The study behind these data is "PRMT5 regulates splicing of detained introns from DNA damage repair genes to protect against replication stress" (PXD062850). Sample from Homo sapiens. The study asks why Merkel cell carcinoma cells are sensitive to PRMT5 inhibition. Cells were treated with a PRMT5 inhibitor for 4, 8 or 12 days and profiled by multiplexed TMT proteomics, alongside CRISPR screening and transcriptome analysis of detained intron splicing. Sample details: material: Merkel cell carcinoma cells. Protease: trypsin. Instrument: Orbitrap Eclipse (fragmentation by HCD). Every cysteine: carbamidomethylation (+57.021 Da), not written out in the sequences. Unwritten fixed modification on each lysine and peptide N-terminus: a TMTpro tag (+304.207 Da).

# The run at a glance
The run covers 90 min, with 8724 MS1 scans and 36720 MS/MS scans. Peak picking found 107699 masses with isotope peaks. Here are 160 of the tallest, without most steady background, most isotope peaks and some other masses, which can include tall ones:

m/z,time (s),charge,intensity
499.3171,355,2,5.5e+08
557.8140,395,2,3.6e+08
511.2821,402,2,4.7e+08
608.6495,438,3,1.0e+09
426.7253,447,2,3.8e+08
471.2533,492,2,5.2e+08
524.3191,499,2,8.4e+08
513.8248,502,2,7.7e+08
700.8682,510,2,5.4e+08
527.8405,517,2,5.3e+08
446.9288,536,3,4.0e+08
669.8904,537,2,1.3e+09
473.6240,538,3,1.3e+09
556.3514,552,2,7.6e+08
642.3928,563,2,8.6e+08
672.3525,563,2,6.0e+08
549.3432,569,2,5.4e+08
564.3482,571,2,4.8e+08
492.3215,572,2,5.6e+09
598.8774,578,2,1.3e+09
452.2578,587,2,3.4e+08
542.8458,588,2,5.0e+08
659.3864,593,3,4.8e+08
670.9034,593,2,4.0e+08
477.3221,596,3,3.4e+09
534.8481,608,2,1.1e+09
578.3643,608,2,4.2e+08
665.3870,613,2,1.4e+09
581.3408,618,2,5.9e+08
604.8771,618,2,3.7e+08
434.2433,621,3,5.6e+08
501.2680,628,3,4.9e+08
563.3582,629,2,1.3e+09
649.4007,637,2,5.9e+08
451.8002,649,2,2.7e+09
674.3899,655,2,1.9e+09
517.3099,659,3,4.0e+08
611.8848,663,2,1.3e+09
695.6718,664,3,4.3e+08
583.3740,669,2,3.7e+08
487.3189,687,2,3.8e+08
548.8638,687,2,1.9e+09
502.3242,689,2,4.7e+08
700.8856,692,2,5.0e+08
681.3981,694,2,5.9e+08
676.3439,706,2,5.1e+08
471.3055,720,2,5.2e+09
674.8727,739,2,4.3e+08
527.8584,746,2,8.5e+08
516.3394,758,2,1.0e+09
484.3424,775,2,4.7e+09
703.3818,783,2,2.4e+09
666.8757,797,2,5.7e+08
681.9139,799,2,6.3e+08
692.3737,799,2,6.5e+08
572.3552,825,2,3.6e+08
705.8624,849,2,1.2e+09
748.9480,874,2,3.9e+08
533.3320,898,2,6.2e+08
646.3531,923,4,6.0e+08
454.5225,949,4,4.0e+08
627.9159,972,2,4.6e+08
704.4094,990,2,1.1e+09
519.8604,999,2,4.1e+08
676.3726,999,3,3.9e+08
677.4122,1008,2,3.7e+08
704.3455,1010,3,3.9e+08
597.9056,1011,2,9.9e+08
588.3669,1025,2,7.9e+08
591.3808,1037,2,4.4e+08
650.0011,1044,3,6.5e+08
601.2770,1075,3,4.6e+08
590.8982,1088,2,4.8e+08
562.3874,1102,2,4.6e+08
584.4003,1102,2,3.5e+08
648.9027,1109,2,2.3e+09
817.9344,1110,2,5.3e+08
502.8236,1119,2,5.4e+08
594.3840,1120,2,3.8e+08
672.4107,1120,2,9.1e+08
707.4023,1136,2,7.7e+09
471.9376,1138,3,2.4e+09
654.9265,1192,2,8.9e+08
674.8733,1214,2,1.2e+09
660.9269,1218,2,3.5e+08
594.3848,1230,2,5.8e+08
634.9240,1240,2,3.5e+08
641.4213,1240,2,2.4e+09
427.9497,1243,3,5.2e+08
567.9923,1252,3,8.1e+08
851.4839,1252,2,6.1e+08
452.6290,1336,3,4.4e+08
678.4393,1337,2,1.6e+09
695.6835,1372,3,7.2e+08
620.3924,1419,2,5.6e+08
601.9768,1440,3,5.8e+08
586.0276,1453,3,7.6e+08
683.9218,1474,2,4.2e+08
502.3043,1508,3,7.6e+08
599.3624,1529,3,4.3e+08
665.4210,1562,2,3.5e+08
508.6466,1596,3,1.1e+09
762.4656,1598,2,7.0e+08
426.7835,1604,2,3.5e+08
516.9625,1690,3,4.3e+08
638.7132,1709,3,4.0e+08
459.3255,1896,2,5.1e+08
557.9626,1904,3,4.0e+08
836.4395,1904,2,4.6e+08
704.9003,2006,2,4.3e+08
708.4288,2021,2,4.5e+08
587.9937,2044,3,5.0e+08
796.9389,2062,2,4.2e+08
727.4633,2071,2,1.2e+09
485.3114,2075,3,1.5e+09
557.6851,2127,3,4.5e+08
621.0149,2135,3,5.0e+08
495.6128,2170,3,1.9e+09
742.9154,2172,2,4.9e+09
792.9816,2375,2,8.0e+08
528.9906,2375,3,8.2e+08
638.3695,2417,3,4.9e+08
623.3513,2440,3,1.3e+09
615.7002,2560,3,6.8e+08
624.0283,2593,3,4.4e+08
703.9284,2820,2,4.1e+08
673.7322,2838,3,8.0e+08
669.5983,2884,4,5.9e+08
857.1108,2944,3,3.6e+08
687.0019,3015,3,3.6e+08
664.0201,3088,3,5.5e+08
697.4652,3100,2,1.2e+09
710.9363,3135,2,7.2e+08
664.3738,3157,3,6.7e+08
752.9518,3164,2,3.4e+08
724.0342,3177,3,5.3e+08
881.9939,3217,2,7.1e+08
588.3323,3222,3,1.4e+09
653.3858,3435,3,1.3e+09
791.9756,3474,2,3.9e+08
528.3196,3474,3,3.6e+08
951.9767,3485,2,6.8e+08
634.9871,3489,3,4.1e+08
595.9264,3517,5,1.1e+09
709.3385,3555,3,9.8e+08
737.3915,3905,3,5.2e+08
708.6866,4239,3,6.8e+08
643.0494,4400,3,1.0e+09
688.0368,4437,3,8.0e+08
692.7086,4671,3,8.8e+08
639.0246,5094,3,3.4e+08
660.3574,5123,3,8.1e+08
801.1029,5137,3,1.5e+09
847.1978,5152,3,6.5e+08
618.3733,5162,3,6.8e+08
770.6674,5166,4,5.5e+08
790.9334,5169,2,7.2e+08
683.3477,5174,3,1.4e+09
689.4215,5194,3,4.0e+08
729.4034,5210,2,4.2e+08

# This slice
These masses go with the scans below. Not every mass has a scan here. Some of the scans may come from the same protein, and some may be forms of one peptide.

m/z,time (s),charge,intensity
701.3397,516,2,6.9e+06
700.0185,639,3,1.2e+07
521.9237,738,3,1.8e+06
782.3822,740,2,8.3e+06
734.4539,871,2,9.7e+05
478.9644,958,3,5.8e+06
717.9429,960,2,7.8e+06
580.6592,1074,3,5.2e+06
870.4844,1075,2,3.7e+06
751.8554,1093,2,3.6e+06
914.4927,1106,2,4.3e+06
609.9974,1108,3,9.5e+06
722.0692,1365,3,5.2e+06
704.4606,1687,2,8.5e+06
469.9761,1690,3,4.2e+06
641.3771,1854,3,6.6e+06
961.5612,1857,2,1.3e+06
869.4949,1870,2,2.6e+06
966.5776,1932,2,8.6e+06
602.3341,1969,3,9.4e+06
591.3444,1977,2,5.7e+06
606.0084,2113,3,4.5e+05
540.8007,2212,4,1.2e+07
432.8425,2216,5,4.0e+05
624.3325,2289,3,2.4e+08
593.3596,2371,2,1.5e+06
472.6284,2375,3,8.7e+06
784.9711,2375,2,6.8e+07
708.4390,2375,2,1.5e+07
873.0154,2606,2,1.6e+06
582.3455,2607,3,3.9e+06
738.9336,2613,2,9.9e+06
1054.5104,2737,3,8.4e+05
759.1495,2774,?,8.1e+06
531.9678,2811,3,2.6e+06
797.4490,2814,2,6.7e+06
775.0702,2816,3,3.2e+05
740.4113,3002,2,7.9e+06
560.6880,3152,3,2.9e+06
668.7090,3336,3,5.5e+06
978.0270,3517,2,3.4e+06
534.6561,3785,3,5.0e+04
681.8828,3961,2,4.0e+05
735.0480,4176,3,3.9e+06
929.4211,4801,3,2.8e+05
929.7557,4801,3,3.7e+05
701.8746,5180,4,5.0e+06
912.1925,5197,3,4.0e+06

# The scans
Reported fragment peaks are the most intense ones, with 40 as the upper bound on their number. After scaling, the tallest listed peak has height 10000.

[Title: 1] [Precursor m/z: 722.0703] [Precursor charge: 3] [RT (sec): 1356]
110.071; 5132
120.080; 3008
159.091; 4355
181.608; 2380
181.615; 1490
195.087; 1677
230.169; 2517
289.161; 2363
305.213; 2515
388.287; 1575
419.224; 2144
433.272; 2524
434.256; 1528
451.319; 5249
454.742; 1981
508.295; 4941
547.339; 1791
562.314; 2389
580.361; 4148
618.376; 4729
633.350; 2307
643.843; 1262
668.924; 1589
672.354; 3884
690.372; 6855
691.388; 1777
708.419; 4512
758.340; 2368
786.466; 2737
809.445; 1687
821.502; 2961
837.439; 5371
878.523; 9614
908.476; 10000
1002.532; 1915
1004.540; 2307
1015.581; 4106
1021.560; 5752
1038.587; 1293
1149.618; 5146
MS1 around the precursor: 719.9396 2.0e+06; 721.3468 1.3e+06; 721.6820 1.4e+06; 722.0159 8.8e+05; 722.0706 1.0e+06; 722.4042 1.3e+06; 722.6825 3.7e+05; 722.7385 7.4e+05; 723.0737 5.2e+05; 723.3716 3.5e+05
Likeliest peptide: QEAGFALQHGLQEK
Confidence: very strong, 99%
Other candidates: nothing close
From: Nesprin-2 (SYNE2, Q8WXH0)
Assignments:
imm. H	110.071
imm. F	120.080
internal HG	195.087
intact tag	305.213
b1	433.272
y1	451.319
y6++	508.295
b2	562.314
y2	580.361
b3	633.350
b9++	643.843
b10++	672.354
b4	690.372
y3-NH3	691.388
y3	708.419
a5	809.445
y4	821.502
b5	837.439
y5	878.523
b6	908.476
b7-NH3	1004.540
y6	1015.581
b7	1021.560
b8	1149.618

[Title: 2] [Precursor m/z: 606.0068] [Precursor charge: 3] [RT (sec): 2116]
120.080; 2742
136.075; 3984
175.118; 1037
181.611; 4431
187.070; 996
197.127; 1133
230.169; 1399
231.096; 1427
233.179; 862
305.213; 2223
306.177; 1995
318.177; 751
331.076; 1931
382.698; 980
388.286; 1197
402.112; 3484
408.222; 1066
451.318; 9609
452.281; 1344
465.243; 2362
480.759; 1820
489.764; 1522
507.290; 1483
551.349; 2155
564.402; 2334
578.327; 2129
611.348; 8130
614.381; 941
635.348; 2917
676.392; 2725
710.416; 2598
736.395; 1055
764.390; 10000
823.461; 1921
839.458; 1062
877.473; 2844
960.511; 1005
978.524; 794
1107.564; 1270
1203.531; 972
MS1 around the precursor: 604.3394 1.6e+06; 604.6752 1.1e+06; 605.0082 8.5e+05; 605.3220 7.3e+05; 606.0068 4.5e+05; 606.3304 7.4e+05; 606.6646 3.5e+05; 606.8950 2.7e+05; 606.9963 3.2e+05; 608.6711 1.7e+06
Likeliest peptide: unidentified

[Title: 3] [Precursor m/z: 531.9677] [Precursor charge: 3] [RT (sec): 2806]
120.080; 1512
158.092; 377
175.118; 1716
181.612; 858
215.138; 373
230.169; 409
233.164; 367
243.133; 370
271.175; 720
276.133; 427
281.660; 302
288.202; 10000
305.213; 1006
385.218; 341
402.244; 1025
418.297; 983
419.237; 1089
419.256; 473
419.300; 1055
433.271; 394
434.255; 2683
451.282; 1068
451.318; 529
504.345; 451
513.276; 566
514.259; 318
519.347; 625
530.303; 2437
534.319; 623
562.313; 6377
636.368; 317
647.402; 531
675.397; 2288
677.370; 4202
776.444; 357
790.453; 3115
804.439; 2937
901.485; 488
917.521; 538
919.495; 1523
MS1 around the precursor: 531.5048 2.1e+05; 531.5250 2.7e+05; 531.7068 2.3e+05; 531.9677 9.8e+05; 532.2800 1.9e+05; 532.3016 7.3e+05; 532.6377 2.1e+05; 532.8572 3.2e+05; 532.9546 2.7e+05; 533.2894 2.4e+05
Likeliest peptide: EQLELFQNIR
Confidence: very strong, 99%
Other candidates: nothing close
From: GTP-binding protein 4 (GTPBP4, Q9BZE4)
Assignments:
imm. F	120.080
y1-NH3	158.092
y1	175.118
internal LE-CO	215.138
internal LE	243.133
y2-NH3	271.175
internal FQ	276.133
y2	288.202
intact tag	305.213
y3-NH3	385.218
y3	402.244
b1	434.255
y4-NH3	513.276
y4	530.303
a2	534.319
b2	562.313
a3	647.402
b3	675.397
y5	677.370
a4	776.444
y6	790.453
b4	804.439
y7-H2O	901.485
b5	917.521
y7	919.495

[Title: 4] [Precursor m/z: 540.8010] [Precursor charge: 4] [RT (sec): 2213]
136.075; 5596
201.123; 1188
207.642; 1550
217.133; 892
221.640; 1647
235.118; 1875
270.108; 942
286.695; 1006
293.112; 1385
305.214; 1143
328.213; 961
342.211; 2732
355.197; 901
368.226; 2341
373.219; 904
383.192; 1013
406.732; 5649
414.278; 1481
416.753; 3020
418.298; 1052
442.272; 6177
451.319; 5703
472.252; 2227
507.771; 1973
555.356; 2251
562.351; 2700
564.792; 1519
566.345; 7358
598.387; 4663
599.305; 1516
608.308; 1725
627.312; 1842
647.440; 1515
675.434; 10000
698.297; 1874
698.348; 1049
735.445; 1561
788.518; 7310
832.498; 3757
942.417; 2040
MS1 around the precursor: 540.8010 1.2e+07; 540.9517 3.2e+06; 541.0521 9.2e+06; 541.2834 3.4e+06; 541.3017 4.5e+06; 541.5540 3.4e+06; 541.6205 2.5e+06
Likeliest peptide: HLQEMANSLPHFK
Confidence: very strong, 99%
Other candidates: nothing close
From: Nesprin-2 (SYNE2, Q8WXH0)
Assignments:
internal SL	201.123
b1++	221.640
internal PH	235.118
intact tag	305.214
b3++	342.211
y3++	368.226
b4++	406.732
a1	414.278
y4++	416.753
b1	442.272
y1	451.319
b5++	472.252
b6++	507.771
b2	555.356
b7++	564.792
y2	598.387
b8-H2O++	599.305
b8++	608.308
y3	735.445
y4	832.498

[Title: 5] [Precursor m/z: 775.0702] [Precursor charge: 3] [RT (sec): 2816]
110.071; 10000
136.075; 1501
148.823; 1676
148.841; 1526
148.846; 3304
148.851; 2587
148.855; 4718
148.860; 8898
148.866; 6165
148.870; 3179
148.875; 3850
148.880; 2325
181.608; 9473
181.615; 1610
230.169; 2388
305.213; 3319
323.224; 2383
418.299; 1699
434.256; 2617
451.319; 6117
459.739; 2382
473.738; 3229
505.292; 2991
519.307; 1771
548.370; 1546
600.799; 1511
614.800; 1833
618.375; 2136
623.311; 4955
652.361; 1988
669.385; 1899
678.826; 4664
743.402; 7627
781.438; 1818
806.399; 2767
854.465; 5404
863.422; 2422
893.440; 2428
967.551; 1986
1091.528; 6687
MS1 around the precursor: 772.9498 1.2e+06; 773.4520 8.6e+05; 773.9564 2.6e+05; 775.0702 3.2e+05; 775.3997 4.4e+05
Likeliest peptide: EAWDGLDHQINAW(+31.99)K
Confidence: strong, 90%
Other candidates: nothing close
From: Nesprin-2 (SYNE2, Q8WXH0)
Assignments:
imm. H	110.071
intact tag	305.213
b1	434.256
y1	451.319
b2	505.292
b8++	614.800
y2-NH3	652.361
y2	669.385
b9++	678.826
b4	806.399
y4	854.465
b5	863.422
y5	967.551
b7	1091.528

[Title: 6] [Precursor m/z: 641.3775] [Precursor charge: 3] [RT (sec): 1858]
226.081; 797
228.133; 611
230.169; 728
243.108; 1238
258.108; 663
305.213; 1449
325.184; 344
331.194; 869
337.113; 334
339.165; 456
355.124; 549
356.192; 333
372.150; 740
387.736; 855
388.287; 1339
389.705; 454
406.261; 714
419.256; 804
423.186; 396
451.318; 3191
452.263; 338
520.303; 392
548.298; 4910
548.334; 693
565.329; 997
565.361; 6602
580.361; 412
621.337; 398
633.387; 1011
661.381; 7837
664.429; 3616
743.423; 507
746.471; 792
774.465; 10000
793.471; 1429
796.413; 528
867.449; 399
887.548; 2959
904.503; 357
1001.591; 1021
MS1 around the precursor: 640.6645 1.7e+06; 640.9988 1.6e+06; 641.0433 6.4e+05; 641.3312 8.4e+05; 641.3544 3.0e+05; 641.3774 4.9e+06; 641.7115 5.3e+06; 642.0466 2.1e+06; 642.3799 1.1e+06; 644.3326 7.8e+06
Likeliest peptide: NELLLNQEVNK
Confidence: very strong, 99%
Other candidates: nothing close
From: Nesprin-2 (SYNE2, Q8WXH0)
Assignments:
internal LN	228.133
internal NQ	243.108
internal QE	258.108
intact tag	305.213
internal LNQ	356.192
internal NQE	372.150
b1	419.256
y1	451.318
y5-H2O++	452.263
a2	520.303
b2	548.298
y2-NH3	548.334
y2	565.361
a3	633.387
b3	661.381
y3	664.429
y10-H2O++	743.423
a4	746.471
b4	774.465
y4	793.471
b5	887.548
y5-NH3	904.503
b6	1001.591

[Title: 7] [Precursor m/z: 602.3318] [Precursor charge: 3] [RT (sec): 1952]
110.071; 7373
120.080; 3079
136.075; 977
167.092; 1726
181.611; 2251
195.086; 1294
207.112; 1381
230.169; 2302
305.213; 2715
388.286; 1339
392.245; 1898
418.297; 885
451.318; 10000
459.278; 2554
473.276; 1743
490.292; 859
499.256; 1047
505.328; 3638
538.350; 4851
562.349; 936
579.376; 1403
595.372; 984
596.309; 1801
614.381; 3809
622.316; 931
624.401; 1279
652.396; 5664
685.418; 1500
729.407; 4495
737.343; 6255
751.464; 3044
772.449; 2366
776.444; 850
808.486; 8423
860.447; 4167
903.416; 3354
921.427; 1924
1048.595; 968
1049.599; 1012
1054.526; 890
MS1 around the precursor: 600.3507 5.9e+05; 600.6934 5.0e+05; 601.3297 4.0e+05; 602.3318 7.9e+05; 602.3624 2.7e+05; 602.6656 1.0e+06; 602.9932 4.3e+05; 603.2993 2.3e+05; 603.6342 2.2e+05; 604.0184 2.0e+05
Likeliest peptide: SLFVGHMDYK
Confidence: very strong, 99%
Other candidates: nothing close
From: GTP-binding protein 4 (GTPBP4, Q9BZE4)
Assignments:
imm. H	110.071
imm. F	120.080
imm. Y	136.075
internal GH-CO	167.092
internal GH	195.086
intact tag	305.213
b1	392.245
y1	451.318
b6++	473.276
y5++	499.256
b2	505.328
b8++	596.309
y2	614.381
a3	624.401
b3	652.396
y3	729.407
b4	751.464
b5	808.486
y4	860.447
y6	1054.526

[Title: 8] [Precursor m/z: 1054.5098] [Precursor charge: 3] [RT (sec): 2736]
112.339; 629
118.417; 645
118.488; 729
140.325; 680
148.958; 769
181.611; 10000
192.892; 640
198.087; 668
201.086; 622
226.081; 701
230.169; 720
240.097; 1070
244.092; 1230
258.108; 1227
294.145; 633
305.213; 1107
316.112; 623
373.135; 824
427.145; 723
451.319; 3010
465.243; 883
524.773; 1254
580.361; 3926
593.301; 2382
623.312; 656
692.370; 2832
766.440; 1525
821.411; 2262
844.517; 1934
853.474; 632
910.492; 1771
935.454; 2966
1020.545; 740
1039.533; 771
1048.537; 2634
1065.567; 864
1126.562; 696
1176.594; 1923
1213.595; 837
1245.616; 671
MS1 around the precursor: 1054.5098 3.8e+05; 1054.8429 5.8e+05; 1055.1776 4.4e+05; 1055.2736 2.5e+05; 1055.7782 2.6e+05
Likeliest peptide: CQVENLQSLQDEAESSEGSWEK
Confidence: very strong, 99%
Other candidates: nothing close
From: Nesprin-2 (SYNE2, Q8WXH0)
Assignments:
internal EA	201.086
internal EN-H2O	226.081
internal EN	244.092
intact tag	305.213
internal DEA	316.112
internal QDE	373.135
y1	451.319
b1	465.243
y2	580.361
b2	593.301
b3	692.370
y3	766.440
b4	821.411
y4	853.474
y5	910.492
b5	935.454
a6	1020.545
y6	1039.533
b6	1048.537
y7	1126.562
b7	1176.594
y8	1213.595
b8-H2O	1245.616

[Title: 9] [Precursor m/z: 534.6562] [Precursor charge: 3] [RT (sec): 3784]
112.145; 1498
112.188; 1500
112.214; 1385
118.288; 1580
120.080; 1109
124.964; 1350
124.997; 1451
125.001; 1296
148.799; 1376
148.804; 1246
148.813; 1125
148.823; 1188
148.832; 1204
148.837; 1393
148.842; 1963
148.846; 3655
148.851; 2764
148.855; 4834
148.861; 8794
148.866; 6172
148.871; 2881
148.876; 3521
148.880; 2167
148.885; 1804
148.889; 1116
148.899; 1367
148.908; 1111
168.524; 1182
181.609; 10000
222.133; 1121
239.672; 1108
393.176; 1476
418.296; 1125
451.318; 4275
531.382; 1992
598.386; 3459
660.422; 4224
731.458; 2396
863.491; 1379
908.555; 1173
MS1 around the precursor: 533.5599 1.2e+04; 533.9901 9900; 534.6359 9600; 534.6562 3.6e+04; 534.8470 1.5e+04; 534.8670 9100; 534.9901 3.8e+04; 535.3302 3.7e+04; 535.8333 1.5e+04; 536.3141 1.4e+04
Likeliest peptide: LLEACIFK
Confidence: very strong, 99%
Other candidates: nothing close
From: Nesprin-2 (SYNE2, Q8WXH0)
Assignments:
imm. F	120.080
b1	418.296
y1	451.318
b2	531.382
y2	598.386
b3	660.422
b4	731.458

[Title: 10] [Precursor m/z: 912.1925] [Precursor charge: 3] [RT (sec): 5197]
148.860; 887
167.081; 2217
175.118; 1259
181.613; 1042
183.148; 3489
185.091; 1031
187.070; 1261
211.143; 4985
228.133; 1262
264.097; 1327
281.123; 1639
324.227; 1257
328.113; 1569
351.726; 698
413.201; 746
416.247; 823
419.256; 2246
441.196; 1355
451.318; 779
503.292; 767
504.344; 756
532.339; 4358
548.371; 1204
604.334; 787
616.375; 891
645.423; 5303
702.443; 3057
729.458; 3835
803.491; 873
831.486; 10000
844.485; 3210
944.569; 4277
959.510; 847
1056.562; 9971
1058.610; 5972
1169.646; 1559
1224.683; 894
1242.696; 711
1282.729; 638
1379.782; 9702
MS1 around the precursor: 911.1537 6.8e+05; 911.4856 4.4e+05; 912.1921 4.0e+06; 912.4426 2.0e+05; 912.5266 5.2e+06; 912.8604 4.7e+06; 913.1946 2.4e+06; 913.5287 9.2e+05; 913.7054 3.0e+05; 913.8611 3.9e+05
Likeliest peptide: NLLGELNPSIPLLPDDILSQIR
Confidence: very strong, 99%
Other candidates: nothing close
From: Nesprin-2 (SYNE2, Q8WXH0)
Assignments:
internal PS-H2O	167.081
y1	175.118
internal IP-CO	183.148
internal PS	185.091
internal GE	187.070
internal IP	211.143
internal LN	228.133
internal IPL	324.227
internal PDD	328.113
b1	419.256
internal LPDD	441.196
y4	503.292
a2	504.344
b2	532.339
y5	616.375
b3	645.423
b4	702.443
y6	729.458
a5	803.491
b5	831.486
y7	844.485
b6	944.569
y8	959.510
y9	1056.562
b7	1058.610
y10	1169.646
b9-H2O	1224.683
b9	1242.696
y11	1282.729
y12	1379.782

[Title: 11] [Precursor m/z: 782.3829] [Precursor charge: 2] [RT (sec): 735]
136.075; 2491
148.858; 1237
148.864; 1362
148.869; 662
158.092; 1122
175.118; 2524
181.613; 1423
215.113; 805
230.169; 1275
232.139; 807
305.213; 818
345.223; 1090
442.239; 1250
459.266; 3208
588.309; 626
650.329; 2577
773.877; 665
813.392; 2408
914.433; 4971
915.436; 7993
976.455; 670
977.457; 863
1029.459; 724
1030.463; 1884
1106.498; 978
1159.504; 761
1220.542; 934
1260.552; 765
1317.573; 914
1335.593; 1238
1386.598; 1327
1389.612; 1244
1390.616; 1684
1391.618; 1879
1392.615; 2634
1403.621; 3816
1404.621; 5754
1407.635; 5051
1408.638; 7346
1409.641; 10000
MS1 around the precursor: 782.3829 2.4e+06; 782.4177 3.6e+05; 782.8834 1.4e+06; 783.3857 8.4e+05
Likeliest peptide: TEDYYENLGR
Confidence: very strong, 99%
Other candidates: nothing close
From: Nesprin-2 (SYNE2, Q8WXH0)
Assignments:
imm. Y	136.075
y1-NH3	158.092
y1	175.118
y2-NH3	215.113
y2	232.139
intact tag	305.213
y3	345.223
y4-NH3	442.239
y4	459.266
y5	588.309
b3	650.329
b4	813.392
y7	914.433
b5	976.455
y8	1029.459

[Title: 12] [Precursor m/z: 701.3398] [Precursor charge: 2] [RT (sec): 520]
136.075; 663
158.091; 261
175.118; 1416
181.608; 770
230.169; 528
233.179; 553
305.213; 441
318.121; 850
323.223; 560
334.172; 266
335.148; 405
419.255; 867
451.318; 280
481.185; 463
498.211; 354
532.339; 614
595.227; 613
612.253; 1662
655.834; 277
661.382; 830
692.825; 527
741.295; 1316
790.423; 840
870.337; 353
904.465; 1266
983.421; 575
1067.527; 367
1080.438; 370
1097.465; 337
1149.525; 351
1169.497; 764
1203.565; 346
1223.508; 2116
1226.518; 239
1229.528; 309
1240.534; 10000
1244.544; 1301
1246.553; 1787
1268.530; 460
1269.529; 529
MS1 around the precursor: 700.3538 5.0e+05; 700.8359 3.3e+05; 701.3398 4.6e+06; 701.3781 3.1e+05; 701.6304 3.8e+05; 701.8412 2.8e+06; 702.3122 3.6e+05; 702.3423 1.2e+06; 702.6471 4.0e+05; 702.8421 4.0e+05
Likeliest peptide: DLQENYCR
Confidence: very strong, 99%
Other candidates: nothing close
From: Hepatocyte growth factor (HGF, P14210)
Assignments:
imm. Y	136.075
y1-NH3	158.091
y1	175.118
intact tag	305.213
y2-NH3	318.121
y2	335.148
y3-NH3	481.185
y3	498.211
y4-NH3	595.227
y4	612.253
b3	661.382
parent-NH3++	692.825
y5	741.295
b4	790.423
b5	904.465
b6	1067.527

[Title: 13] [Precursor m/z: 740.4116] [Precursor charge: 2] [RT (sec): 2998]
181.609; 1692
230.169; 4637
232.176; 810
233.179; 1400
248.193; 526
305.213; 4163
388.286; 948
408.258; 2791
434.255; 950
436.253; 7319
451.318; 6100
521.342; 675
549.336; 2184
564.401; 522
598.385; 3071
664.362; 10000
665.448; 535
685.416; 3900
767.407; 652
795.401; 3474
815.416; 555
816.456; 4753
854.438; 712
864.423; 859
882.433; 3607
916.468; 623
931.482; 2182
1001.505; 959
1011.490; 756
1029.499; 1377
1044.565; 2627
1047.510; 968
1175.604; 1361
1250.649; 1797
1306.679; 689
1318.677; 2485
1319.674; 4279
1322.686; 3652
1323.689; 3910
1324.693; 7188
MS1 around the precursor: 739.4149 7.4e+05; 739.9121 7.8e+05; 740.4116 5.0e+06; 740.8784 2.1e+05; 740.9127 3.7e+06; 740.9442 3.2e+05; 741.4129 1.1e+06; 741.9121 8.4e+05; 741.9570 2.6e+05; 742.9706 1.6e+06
Likeliest peptide: MLDMSFK
Confidence: very strong, 99%
Other candidates: nothing close
From: Nesprin-2 (SYNE2, Q8WXH0)
Assignments:
intact tag	305.213
a1	408.258
b1	436.253
y1	451.318
a2	521.342
b2	549.336
y2	598.385
b3	664.362
y3	685.416
a4	767.407
b4	795.401
y4	816.456
a5	854.438
b5-H2O	864.423
b5	882.433
y5	931.482
a6	1001.505
b6-H2O	1011.490
b6	1029.499
y6	1044.565

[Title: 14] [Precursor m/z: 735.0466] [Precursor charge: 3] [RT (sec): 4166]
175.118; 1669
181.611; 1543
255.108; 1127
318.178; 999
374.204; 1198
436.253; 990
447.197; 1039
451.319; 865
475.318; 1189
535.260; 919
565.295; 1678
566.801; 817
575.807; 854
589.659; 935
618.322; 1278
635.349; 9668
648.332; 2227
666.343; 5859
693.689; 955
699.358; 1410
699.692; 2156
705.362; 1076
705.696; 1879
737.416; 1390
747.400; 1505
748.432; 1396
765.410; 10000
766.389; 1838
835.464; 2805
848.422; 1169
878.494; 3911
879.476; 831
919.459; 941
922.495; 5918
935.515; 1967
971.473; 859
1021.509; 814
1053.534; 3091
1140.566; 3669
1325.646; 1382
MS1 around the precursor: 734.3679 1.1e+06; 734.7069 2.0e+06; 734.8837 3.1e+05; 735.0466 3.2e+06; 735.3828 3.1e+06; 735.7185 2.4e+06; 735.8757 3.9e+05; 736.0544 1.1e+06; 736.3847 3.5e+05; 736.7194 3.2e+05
Likeliest peptide: METVLGQSMSSLPLSYR
Confidence: strong, 90%
Other candidates: nothing close
From: Nesprin-2 (SYNE2, Q8WXH0)
Assignments:
y1	175.118
y5++	318.178
b1	436.253
b2	565.295
y5-NH3	618.322
y5	635.349
b3-H2O	648.332
b3	666.343
a4	737.416
b4-H2O	747.400
y6	748.432
b4	765.410
y7	835.464
b5	878.494
y8	922.495
b6	935.515
y9	1053.534
y10	1140.566
y12	1325.646

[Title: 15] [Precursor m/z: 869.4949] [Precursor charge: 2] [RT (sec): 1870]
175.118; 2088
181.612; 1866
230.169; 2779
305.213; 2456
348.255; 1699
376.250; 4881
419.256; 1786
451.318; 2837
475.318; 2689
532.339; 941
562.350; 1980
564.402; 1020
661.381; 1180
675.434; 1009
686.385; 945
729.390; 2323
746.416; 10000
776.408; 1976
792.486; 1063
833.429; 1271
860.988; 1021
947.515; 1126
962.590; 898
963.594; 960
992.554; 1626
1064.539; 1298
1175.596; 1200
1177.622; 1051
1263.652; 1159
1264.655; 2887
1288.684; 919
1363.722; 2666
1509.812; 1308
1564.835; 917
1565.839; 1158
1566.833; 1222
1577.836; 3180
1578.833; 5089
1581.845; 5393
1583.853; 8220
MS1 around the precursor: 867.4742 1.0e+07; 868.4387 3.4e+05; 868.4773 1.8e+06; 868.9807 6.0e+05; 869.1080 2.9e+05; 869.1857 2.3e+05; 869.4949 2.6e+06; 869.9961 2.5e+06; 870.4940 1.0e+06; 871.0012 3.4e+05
Likeliest peptide: NLEDGINNLK
Confidence: strong, 90%
Other candidates: nothing close
From: Nesprin-2 (SYNE2, Q8WXH0)
Assignments:
intact tag	305.213
b1	419.256
y1	451.318
b2	532.339
y2	564.402
b3	661.381
b4	776.408
y4	792.486
b5	833.429
parent-NH3++	860.988
y6	962.590
y6 isotope	963.594

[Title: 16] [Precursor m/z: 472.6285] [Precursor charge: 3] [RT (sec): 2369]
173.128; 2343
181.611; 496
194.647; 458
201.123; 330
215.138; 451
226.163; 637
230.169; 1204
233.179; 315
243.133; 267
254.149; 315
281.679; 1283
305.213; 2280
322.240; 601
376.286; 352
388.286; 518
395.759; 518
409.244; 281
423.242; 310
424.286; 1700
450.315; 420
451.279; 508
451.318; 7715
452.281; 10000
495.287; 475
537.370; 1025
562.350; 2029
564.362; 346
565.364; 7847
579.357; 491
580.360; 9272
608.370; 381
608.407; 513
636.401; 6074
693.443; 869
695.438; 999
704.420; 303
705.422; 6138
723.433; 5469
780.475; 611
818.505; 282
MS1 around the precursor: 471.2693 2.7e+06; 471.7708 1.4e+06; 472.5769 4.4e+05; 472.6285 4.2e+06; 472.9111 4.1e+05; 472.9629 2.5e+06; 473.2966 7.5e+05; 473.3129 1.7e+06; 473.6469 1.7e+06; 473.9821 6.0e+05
Likeliest peptide: FIASIEK
Confidence: very strong, 99%
Other candidates: nothing close
From: Nesprin-2 (SYNE2, Q8WXH0)
Assignments:
internal SI-CO	173.128
internal SI	201.123
internal IE-CO	215.138
y1++	226.163
internal IE	243.133
y2-H2O++	281.679
intact tag	305.213
a1	424.286
y1	451.318
b1	452.281
a2	537.370
y2-H2O	562.350
b2	565.364
y2	580.360
a3	608.407
b3	636.401
y3	693.443
a4	695.438
b4-H2O	705.422
b4	723.433
y4	780.475
b5-H2O	818.505

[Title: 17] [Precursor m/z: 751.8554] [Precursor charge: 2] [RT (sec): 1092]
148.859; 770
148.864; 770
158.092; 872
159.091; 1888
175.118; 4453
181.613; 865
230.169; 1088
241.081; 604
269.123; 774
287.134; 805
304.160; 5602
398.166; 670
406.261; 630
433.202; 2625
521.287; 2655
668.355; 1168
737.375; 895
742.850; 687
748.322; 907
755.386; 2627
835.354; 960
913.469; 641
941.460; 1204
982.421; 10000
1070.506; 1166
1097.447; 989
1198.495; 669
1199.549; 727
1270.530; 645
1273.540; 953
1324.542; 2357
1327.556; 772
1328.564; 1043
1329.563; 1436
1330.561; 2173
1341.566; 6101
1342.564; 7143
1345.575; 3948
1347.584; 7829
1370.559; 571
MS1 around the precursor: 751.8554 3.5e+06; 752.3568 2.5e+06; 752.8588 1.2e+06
Likeliest peptide: TDFSWEEER
Confidence: very strong, 99%
Other candidates: nothing close
From: Small ribosomal subunit protein mS27 (MRPS27, Q92552)
Assignments:
y1-NH3	158.092
imm. W	159.091
y1	175.118
y2-NH3	287.134
y2	304.160
b1	406.261
y3	433.202
b2	521.287
b3	668.355
b4-H2O	737.375
parent-H2O++	742.850
y5	748.322
b4	755.386
y6	835.354
a5	913.469
b5	941.460
y7	982.421
b6	1070.506
y8	1097.447
b7	1199.549

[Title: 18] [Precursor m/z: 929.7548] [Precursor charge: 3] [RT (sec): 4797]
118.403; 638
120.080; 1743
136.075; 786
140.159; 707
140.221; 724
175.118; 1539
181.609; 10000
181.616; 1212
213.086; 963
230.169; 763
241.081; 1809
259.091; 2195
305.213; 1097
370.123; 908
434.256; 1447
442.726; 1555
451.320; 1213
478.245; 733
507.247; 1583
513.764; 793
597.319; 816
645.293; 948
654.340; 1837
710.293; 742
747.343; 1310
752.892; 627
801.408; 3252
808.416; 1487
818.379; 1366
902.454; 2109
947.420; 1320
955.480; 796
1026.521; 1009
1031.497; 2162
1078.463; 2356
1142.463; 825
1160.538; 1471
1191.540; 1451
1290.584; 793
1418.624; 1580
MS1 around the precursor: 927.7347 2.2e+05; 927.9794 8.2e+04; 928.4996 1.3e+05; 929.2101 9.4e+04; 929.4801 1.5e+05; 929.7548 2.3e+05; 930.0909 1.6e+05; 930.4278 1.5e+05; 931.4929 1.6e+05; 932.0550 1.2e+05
Likeliest peptide: EYGFTEEEEIIMEATCLM(+15.99)DR selected as M+1
Confidence: strong, 90%
Other candidates: EYGFTEEEEIIM(+15.99)EATCLMDR selected as M+1 (very weak, 5%)
From: Nesprin-2 (SYNE2, Q8WXH0)
Assignments (best match):
imm. F	120.080
imm. Y	136.075
y1	175.118
intact tag	305.213
b1	434.256
b2	597.319
b3	654.340
y5	710.293
y6-CH4SO	747.343
b4	801.408
y7-CH4SO	818.379
b5	902.454
y8-CH4SO	947.420
b6	1031.497
y9-CH4SO	1078.463
y9	1142.463
b7	1160.538
y10-CH4SO	1191.540
b9	1418.624

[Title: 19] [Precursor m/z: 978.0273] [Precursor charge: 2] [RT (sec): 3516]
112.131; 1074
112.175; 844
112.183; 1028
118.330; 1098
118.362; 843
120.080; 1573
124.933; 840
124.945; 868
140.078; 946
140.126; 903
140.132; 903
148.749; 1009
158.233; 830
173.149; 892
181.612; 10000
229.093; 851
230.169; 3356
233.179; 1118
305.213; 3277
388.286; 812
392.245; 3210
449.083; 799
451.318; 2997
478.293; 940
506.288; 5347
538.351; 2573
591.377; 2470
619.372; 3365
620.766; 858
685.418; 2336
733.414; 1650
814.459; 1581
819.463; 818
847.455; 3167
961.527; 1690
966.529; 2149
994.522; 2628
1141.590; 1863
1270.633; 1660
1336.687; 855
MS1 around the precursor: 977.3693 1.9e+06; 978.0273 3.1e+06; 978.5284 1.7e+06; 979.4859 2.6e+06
Likeliest peptide: SNINNFFEFSK
Confidence: very strong, 99%
Other candidates: nothing close
From: Nesprin-2 (SYNE2, Q8WXH0)
Assignments:
imm. F	120.080
internal NN	229.093
intact tag	305.213
b1	392.245
y1	451.318
a2	478.293
b2	506.288
y2	538.351
a3	591.377
b3	619.372
y3	685.418
b4	733.414
y4	814.459
a5	819.463
b5	847.455
y5	961.527
a6	966.529
b6	994.522
b7	1141.590
b8	1270.633
y8	1336.687

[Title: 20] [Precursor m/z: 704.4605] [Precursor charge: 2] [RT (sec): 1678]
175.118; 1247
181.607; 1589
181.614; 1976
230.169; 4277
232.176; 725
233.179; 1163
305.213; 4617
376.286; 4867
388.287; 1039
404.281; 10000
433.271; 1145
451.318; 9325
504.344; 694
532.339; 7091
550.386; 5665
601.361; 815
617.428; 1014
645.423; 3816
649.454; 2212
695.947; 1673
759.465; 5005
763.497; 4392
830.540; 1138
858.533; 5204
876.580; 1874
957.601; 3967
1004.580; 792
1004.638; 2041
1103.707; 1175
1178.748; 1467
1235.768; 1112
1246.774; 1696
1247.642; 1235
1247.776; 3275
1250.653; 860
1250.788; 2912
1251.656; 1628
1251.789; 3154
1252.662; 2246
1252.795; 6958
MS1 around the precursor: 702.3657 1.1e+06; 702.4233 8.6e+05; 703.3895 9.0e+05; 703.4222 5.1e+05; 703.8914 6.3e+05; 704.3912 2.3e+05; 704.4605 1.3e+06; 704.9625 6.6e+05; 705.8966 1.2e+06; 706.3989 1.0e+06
Likeliest peptide: VQINVVK
Confidence: very strong, 99%
Other candidates: nothing close
From: Nesprin-2 (SYNE2, Q8WXH0)
Assignments:
intact tag	305.213
a1	376.286
b1	404.281
y1	451.318
a2	504.344
b2	532.339
y2	550.386
a3	617.428
b3	645.423
y3	649.454
parent-NH3++	695.947
b4	759.465
y4	763.497
a5	830.540
b5	858.533
y5	876.580
b6	957.601
y6	1004.638

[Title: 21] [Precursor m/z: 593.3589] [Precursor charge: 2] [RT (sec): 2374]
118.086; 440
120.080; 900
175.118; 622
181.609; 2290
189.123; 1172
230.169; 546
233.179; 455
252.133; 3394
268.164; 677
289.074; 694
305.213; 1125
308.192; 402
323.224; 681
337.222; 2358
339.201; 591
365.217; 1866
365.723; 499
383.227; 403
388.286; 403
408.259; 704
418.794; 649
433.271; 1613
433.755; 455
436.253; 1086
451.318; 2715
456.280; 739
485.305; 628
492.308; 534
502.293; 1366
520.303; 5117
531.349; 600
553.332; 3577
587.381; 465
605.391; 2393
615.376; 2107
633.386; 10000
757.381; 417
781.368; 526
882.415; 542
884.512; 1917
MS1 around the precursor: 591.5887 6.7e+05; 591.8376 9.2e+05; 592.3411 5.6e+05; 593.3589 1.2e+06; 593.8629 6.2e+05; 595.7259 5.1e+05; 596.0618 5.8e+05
Likeliest peptide: QSLPPGLAV
Confidence: very strong, 99%
Other candidates: nothing close
From: Large ribosomal subunit protein eL38 (RPL38, P63173)
Assignments:
y1	118.086
y2	189.123
internal PPG	252.133
internal PGL	268.164
intact tag	305.213
internal PGLA	339.201
internal LPPG	365.217
b1	433.271
internal PPGLA	436.253
y5	456.280
a2	492.308
b2-H2O	502.293
b2	520.303
y6	553.332
a3	605.391
b3-H2O	615.376
b3	633.386
b6	884.512

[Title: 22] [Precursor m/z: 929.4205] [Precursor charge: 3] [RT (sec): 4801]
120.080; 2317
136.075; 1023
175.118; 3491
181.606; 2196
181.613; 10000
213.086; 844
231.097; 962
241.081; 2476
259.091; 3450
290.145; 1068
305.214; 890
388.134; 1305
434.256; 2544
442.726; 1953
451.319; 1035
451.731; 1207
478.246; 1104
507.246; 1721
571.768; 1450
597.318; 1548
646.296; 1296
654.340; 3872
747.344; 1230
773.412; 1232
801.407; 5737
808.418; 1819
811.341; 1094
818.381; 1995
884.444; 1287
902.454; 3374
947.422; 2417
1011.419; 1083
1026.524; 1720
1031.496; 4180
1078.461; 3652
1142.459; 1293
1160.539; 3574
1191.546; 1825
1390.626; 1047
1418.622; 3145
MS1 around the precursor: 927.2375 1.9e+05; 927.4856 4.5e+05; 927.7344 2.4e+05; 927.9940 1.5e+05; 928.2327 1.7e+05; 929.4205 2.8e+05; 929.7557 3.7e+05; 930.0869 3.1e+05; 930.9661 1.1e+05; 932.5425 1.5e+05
Likeliest peptide: EYGFTEEEEIIMEATCLM(+15.99)DR
Confidence: very strong, 99%
Other candidates: nothing close
From: Nesprin-2 (SYNE2, Q8WXH0)
Assignments:
imm. F	120.080
imm. Y	136.075
y1	175.118
internal TE-H2O	213.086
internal TE	231.097
internal EE-H2O	241.081
internal EE	259.091
y2	290.145
intact tag	305.214
internal EEE	388.134
b1	434.256
b2	597.318
y5-CH4SO	646.296
b3	654.340
y6-CH4SO	747.344
a4	773.412
b4	801.407
y6	811.341
y7-CH4SO	818.381
b5-H2O	884.444
b5	902.454
y8-CH4SO	947.422
y8	1011.419
b6	1031.496
y9-CH4SO	1078.461
y9	1142.459
b7	1160.539
y10-CH4SO	1191.546
a9	1390.626
b9	1418.622

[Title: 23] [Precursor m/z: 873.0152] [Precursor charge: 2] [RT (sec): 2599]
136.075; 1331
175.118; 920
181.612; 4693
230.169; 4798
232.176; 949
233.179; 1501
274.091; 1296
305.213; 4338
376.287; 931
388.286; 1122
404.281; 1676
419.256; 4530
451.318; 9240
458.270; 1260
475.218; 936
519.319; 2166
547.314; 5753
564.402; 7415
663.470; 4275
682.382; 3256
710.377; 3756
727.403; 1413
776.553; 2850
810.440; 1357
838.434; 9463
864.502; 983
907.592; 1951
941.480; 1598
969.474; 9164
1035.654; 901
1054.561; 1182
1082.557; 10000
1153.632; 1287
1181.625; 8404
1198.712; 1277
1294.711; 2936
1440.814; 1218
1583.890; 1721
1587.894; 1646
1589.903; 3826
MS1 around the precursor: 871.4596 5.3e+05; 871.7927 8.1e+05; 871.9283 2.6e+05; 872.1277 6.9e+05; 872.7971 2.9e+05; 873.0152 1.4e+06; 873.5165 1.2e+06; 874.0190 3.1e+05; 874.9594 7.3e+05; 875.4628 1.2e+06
Likeliest peptide: NQYQMLVLK
Confidence: very strong, 99%
Other candidates: nothing close
From: Nesprin-2 (SYNE2, Q8WXH0)
Assignments:
imm. Y	136.075
intact tag	305.213
b1	419.256
y1	451.318
a2	519.319
b2	547.314
y2	564.402
y3	663.470
a3	682.382
b3	710.377
y4	776.553
a4	810.440
b4	838.434
parent-NH3++	864.502
y5	907.592
a5	941.480
b5	969.474
y6	1035.654
a6	1054.561
b6	1082.557
a7	1153.632
b7	1181.625
y7	1198.712
b8	1294.711

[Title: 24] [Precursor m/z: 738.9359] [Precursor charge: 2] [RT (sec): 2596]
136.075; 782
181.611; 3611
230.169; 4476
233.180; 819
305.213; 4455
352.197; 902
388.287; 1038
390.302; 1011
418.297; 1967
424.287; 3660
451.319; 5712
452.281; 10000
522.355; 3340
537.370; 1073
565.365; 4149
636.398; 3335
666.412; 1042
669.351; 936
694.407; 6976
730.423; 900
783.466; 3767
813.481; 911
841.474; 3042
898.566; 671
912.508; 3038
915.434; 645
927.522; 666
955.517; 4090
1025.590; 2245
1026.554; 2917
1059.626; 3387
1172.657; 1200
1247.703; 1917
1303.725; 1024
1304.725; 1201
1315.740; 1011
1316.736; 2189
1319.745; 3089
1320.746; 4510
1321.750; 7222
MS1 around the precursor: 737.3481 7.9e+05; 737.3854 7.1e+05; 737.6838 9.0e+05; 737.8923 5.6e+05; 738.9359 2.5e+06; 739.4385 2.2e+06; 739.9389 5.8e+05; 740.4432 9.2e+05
Likeliest peptide: FIEFNAK
Confidence: very strong, 99%
Other candidates: nothing close
From: Nesprin-2 (SYNE2, Q8WXH0)
Assignments:
intact tag	305.213
a1	424.287
y1	451.319
b1	452.281
y2	522.355
a2	537.370
b2	565.365
y3	636.398
a3	666.412
b3	694.407
parent-NH3++	730.423
y4	783.466
a4	813.481
b4	841.474
y5	912.508
a5	927.522
b5	955.517
y6	1025.590
b6	1026.554

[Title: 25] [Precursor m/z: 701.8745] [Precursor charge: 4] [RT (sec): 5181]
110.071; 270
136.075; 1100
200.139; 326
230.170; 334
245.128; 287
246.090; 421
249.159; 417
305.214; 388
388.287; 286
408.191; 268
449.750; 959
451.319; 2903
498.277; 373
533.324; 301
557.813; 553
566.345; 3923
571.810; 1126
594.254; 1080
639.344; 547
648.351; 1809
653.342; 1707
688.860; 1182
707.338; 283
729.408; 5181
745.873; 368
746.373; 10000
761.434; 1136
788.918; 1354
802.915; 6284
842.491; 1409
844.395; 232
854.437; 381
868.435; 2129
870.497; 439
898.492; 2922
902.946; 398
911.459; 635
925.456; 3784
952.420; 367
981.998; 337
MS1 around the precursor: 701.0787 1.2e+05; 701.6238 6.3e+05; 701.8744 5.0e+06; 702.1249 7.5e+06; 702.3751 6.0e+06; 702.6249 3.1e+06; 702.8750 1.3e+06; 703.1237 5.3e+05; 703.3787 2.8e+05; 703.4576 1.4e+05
Likeliest peptide: LDDIHPFYADLMNILYDK
Confidence: very strong, 99%
Other candidates: nothing close
From: GTP-binding protein 4 (GTPBP4, Q9BZE4)
Assignments:
imm. H	110.071
imm. Y	136.075
internal PF	245.128
internal MN	246.090
intact tag	305.214
internal PFY	408.191
b5++	449.750
y1	451.319
b6++	498.277
b2	533.324
y2	566.345
b7++	571.810
internal PFYAD	594.254
b3	648.351
b8++	653.342
b9++	688.860
internal PFYADL	707.338
y3	729.408
b10++	746.373
b4	761.434
b11++	802.915
y4	842.491
b12++	868.435
a5	870.497
b5	898.492
b13++	925.456
b14++	981.998

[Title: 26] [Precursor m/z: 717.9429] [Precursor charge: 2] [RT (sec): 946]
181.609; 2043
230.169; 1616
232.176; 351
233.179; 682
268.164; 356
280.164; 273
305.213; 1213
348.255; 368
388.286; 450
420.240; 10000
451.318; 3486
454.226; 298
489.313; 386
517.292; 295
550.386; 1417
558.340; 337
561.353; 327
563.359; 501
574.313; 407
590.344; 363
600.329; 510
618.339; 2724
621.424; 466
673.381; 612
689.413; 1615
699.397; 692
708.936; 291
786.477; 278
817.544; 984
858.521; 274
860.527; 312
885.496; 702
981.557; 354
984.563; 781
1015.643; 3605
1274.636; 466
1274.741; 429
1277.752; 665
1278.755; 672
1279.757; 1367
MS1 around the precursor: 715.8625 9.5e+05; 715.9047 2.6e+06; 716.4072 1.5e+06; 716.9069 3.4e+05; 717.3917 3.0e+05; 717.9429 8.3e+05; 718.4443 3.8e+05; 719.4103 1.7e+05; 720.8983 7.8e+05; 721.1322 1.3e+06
Likeliest peptide: DPTVPAVK
Confidence: very strong, 99%
Other candidates: nothing close
From: Nesprin-2 (SYNE2, Q8WXH0)
Assignments:
internal VPA	268.164
intact tag	305.213
b1	420.240
y1	451.318
b2	517.292
y2	550.386
a3	590.344
b3-H2O	600.329
b3	618.339
y3	621.424
b4-H2O	699.397
parent-H2O++	708.936
y5	817.544
b6	885.496
b7	984.563
y7	1015.643

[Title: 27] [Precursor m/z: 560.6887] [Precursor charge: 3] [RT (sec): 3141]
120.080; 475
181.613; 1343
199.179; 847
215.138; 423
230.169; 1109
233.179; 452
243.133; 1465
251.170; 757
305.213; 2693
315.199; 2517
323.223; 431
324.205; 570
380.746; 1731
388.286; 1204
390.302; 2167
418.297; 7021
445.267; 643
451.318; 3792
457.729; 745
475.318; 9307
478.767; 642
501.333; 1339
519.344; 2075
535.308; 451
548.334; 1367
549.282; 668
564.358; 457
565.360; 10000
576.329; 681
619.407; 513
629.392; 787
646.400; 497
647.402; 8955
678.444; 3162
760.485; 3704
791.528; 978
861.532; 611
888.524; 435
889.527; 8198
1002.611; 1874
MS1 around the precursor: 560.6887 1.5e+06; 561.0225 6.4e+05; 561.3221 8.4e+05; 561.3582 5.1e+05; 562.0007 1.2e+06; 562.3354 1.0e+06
Likeliest peptide: LTQLELINK
Confidence: very strong, 99%
Other candidates: nothing close
From: Nesprin-2 (SYNE2, Q8WXH0) (or a close relative)
Assignments:
internal LE-CO	215.138
internal LE	243.133
intact tag	305.213
a1	390.302
b1	418.297
y1	451.318
b2-H2O	501.333
b2	519.344
y2-NH3	548.334
y2	565.360
a3	619.407
b3-H2O	629.392
b3	647.402
y3	678.444
b4	760.485
y4	791.528
a5	861.532
b5	889.527
b6	1002.611

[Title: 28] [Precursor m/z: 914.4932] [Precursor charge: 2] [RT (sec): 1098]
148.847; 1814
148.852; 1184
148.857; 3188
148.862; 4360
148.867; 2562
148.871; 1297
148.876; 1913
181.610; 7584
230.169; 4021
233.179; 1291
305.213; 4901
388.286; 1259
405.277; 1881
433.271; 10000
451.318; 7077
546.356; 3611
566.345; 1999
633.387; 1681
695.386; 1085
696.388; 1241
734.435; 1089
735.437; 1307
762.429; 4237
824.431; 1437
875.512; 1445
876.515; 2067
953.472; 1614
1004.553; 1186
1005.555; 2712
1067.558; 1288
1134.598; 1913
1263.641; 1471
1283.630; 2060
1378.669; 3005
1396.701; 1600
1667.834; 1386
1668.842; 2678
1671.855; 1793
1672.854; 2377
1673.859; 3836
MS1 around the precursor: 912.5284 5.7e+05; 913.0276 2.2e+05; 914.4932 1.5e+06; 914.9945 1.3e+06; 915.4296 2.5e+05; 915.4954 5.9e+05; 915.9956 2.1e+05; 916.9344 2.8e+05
Likeliest peptide: QLSEIEEEDK
Confidence: very strong, 99%
Other candidates: nothing close
From: Nesprin-2 (SYNE2, Q8WXH0)
Assignments:
intact tag	305.213
a1	405.277
b1	433.271
y1	451.318
b2	546.356
y2	566.345
b3	633.387
y3	695.386
a4	734.435
b4	762.429
y4	824.431
b5	875.512
y5	953.472
b6	1004.553

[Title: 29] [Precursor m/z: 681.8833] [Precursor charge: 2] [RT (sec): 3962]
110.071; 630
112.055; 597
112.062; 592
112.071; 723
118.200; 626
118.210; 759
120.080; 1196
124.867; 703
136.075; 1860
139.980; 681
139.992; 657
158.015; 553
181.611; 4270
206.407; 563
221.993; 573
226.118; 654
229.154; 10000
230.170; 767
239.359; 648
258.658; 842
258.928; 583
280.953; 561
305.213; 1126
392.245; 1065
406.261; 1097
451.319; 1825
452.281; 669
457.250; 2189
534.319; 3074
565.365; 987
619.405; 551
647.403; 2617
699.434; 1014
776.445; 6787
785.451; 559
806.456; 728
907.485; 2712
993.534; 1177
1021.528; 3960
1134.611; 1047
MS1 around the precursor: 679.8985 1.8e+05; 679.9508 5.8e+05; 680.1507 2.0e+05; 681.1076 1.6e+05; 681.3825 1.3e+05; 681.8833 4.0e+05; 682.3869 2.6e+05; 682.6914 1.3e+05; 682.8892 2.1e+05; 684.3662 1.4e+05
Likeliest peptide: TQLEMNLPL
Confidence: very strong, 99%
Other candidates: nothing close
From: Nesprin-2 (SYNE2, Q8WXH0)
Assignments:
y2	229.154
intact tag	305.213
b1	406.261
b2	534.319
a3	619.405
b3	647.403
b4	776.445
b5	907.485
a6	993.534
b6	1021.528
b7	1134.611

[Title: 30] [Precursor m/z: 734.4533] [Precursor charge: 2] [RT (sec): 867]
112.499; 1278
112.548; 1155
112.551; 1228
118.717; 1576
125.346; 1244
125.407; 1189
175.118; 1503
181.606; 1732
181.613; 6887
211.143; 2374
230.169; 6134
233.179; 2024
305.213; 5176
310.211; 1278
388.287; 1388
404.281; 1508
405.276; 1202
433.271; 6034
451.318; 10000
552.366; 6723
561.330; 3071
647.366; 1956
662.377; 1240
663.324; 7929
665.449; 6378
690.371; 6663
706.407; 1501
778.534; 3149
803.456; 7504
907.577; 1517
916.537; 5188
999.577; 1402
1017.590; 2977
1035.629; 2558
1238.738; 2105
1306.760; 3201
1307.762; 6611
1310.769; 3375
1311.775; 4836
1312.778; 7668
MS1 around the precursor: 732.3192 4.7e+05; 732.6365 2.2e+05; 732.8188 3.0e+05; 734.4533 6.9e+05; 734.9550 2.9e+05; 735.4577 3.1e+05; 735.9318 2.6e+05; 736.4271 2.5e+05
Likeliest peptide: QQEILTK
Confidence: very strong, 99%
Other candidates: nothing close
From: Regulating synaptic membrane exocytosis protein 1 (RIMS1, Q86UR5) (or a close relative)
Assignments:
intact tag	305.213
a1	405.276
b1	433.271
y1	451.318
y2	552.366
b2	561.330
a3	662.377
y3	665.449
b3	690.371
y4	778.534
b4	803.456
y5	907.577
b5	916.537
b6-H2O	999.577
b6	1017.590
y6	1035.629

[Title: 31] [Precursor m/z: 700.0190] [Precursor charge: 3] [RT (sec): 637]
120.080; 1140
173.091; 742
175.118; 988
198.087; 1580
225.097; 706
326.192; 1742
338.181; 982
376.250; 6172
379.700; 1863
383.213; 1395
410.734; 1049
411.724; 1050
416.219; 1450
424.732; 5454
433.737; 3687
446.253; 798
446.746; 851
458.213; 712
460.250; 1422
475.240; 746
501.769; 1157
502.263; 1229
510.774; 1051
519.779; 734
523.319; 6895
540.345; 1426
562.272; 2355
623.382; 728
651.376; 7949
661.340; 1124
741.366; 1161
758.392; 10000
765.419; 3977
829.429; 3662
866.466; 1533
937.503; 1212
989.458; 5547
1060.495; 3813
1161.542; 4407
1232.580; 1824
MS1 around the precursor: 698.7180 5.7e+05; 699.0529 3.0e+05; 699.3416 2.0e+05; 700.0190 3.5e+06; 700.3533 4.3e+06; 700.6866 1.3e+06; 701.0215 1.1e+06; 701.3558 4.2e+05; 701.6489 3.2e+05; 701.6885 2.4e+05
Likeliest peptide: AFQNTATACAPVSHYR
Confidence: very strong, 99%
Other candidates: nothing close
From: Phosphorylated adapter RNA export protein (PHAX, Q9H814)
Assignments:
imm. F	120.080
internal TA	173.091
y1	175.118
internal SH	225.097
y2	338.181
b1	376.250
y6++	379.700
y3-NH3	458.213
y3	475.240
b2	523.319
y4	562.272
a3	623.382
b3	651.376
y5	661.340
y6-NH3	741.366
y6	758.392
b4	765.419
y7	829.429
b5	866.466
b6	937.503
y8	989.458
y9	1060.495
y10	1161.542
y11	1232.580

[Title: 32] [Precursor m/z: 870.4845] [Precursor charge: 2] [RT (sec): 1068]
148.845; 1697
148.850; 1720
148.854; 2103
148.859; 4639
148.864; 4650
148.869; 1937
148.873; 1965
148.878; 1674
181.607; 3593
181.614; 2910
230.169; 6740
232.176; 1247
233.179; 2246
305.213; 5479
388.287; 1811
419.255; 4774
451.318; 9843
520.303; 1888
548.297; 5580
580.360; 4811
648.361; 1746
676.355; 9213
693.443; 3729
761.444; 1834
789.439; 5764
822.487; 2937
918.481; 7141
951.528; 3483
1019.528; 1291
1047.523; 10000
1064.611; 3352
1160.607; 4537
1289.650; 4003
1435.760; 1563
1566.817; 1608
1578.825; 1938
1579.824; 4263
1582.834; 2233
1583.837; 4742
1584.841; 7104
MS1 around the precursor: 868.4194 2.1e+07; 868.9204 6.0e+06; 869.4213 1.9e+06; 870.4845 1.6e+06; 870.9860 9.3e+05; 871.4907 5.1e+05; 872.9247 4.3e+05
Likeliest peptide: NEQLEEIEK
Confidence: very strong, 99%
Other candidates: nothing close
From: Nesprin-2 (SYNE2, Q8WXH0)
Assignments:
intact tag	305.213
b1	419.255
y1	451.318
a2	520.303
b2	548.297
y2	580.360
a3	648.361
b3	676.355
y3	693.443
a4	761.444
b4	789.439
y4	822.487
b5	918.481
y5	951.528
a6	1019.528
b6	1047.523
y6	1064.611
b7	1160.607
b8	1289.650

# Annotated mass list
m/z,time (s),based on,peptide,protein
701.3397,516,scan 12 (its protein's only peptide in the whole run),DLQENYCR,HGF (rests on one peptide)
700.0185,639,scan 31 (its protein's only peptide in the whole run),AFQNTATACAPVSHYR,PHAX (rests on one peptide)
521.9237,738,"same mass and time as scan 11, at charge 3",TEDYYENLGR,SYNE2
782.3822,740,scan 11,TEDYYENLGR,SYNE2
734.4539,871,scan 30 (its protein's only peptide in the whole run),QQEILTK,RIMS1 (or a close relative) (rests on one peptide)
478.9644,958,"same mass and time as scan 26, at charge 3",DPTVPAVK,SYNE2
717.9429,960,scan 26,DPTVPAVK,SYNE2
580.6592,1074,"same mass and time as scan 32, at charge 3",NEQLEEIEK,SYNE2
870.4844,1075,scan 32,NEQLEEIEK,SYNE2
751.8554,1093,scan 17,TDFSWEEER,MRPS27
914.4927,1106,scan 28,QLSEIEEEDK,SYNE2
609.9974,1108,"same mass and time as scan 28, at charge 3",QLSEIEEEDK,SYNE2
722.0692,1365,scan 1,QEAGFALQHGLQEK,SYNE2
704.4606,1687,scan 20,VQINVVK,SYNE2
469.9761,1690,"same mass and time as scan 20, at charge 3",VQINVVK,SYNE2
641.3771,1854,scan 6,NELLLNQEVNK,SYNE2
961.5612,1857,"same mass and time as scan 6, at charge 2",NELLLNQEVNK,SYNE2
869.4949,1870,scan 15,NLEDGINNLK,SYNE2
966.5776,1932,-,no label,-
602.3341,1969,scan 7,SLFVGHMDYK,GTPBP4
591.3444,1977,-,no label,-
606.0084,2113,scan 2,no label,-
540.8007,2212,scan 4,HLQEMANSLPHFK,SYNE2
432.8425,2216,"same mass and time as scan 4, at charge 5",HLQEMANSLPHFK,SYNE2
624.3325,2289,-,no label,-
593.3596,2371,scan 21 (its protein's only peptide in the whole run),QSLPPGLAV,RPL38 (rests on one peptide)
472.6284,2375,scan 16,FIASIEK,SYNE2
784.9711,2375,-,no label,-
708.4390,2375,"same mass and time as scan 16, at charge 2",FIASIEK,SYNE2
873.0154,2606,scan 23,NQYQMLVLK,SYNE2
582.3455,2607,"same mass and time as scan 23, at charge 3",NQYQMLVLK,SYNE2
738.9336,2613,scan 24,FIEFNAK,SYNE2
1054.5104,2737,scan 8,CQVENLQSLQDEAESSEGSWEK,SYNE2
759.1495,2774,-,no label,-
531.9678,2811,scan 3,EQLELFQNIR,GTPBP4
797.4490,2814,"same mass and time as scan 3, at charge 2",EQLELFQNIR,GTPBP4
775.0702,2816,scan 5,EAWDGLDHQINAW(+31.99)K,SYNE2
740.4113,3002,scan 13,MLDMSFK,SYNE2
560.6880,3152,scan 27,LTQLELINK,SYNE2 (or a close relative)
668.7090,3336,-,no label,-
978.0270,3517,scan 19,SNINNFFEFSK,SYNE2
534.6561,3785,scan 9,LLEACIFK,SYNE2
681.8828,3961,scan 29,TQLEMNLPL,SYNE2
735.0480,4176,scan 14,METVLGQSMSSLPLSYR,SYNE2
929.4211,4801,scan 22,EYGFTEEEEIIMEATCLM(+15.99)DR,SYNE2
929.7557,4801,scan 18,EYGFTEEEEIIMEATCLM(+15.99)DR selected as M+1 (site uncertain),SYNE2
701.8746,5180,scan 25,LDDIHPFYADLMNILYDK,GTPBP4
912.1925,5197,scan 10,NLLGELNPSIPLLPDDILSQIR,SYNE2

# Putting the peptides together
- Scans 1, 4, 5, 6, 8, 9, 10, 11, 13, 14, 15, 16, 18, 19, 20, 22, 23, 24, 26, 27, 28, 29 and 32: 22 peptides of Nesprin-2 (SYNE2, Q8WXH0). These scans cover residues 368-381, 665-673, 823-829, 1383-1389, 1428-1435, 1457-1464, 1486-1498, 1634-1643, 2002-2021, 2028-2037, 2165-2178, 2452-2460, 2563-2569, 2701-2710, 2745-2766, 2813-2821, 2965-2975, 3378-3394, 4401-4407, 4986-4996, 5315-5336 and 6190-6198 of its 6885 residues. 1 of the peptides could also come from a close relative.
- Scans 3, 7 and 25: 3 peptides of GTP-binding protein 4 (GTPBP4, Q9BZE4). These scans cover residues 72-89, 204-213 and 267-276 of its 634 residues.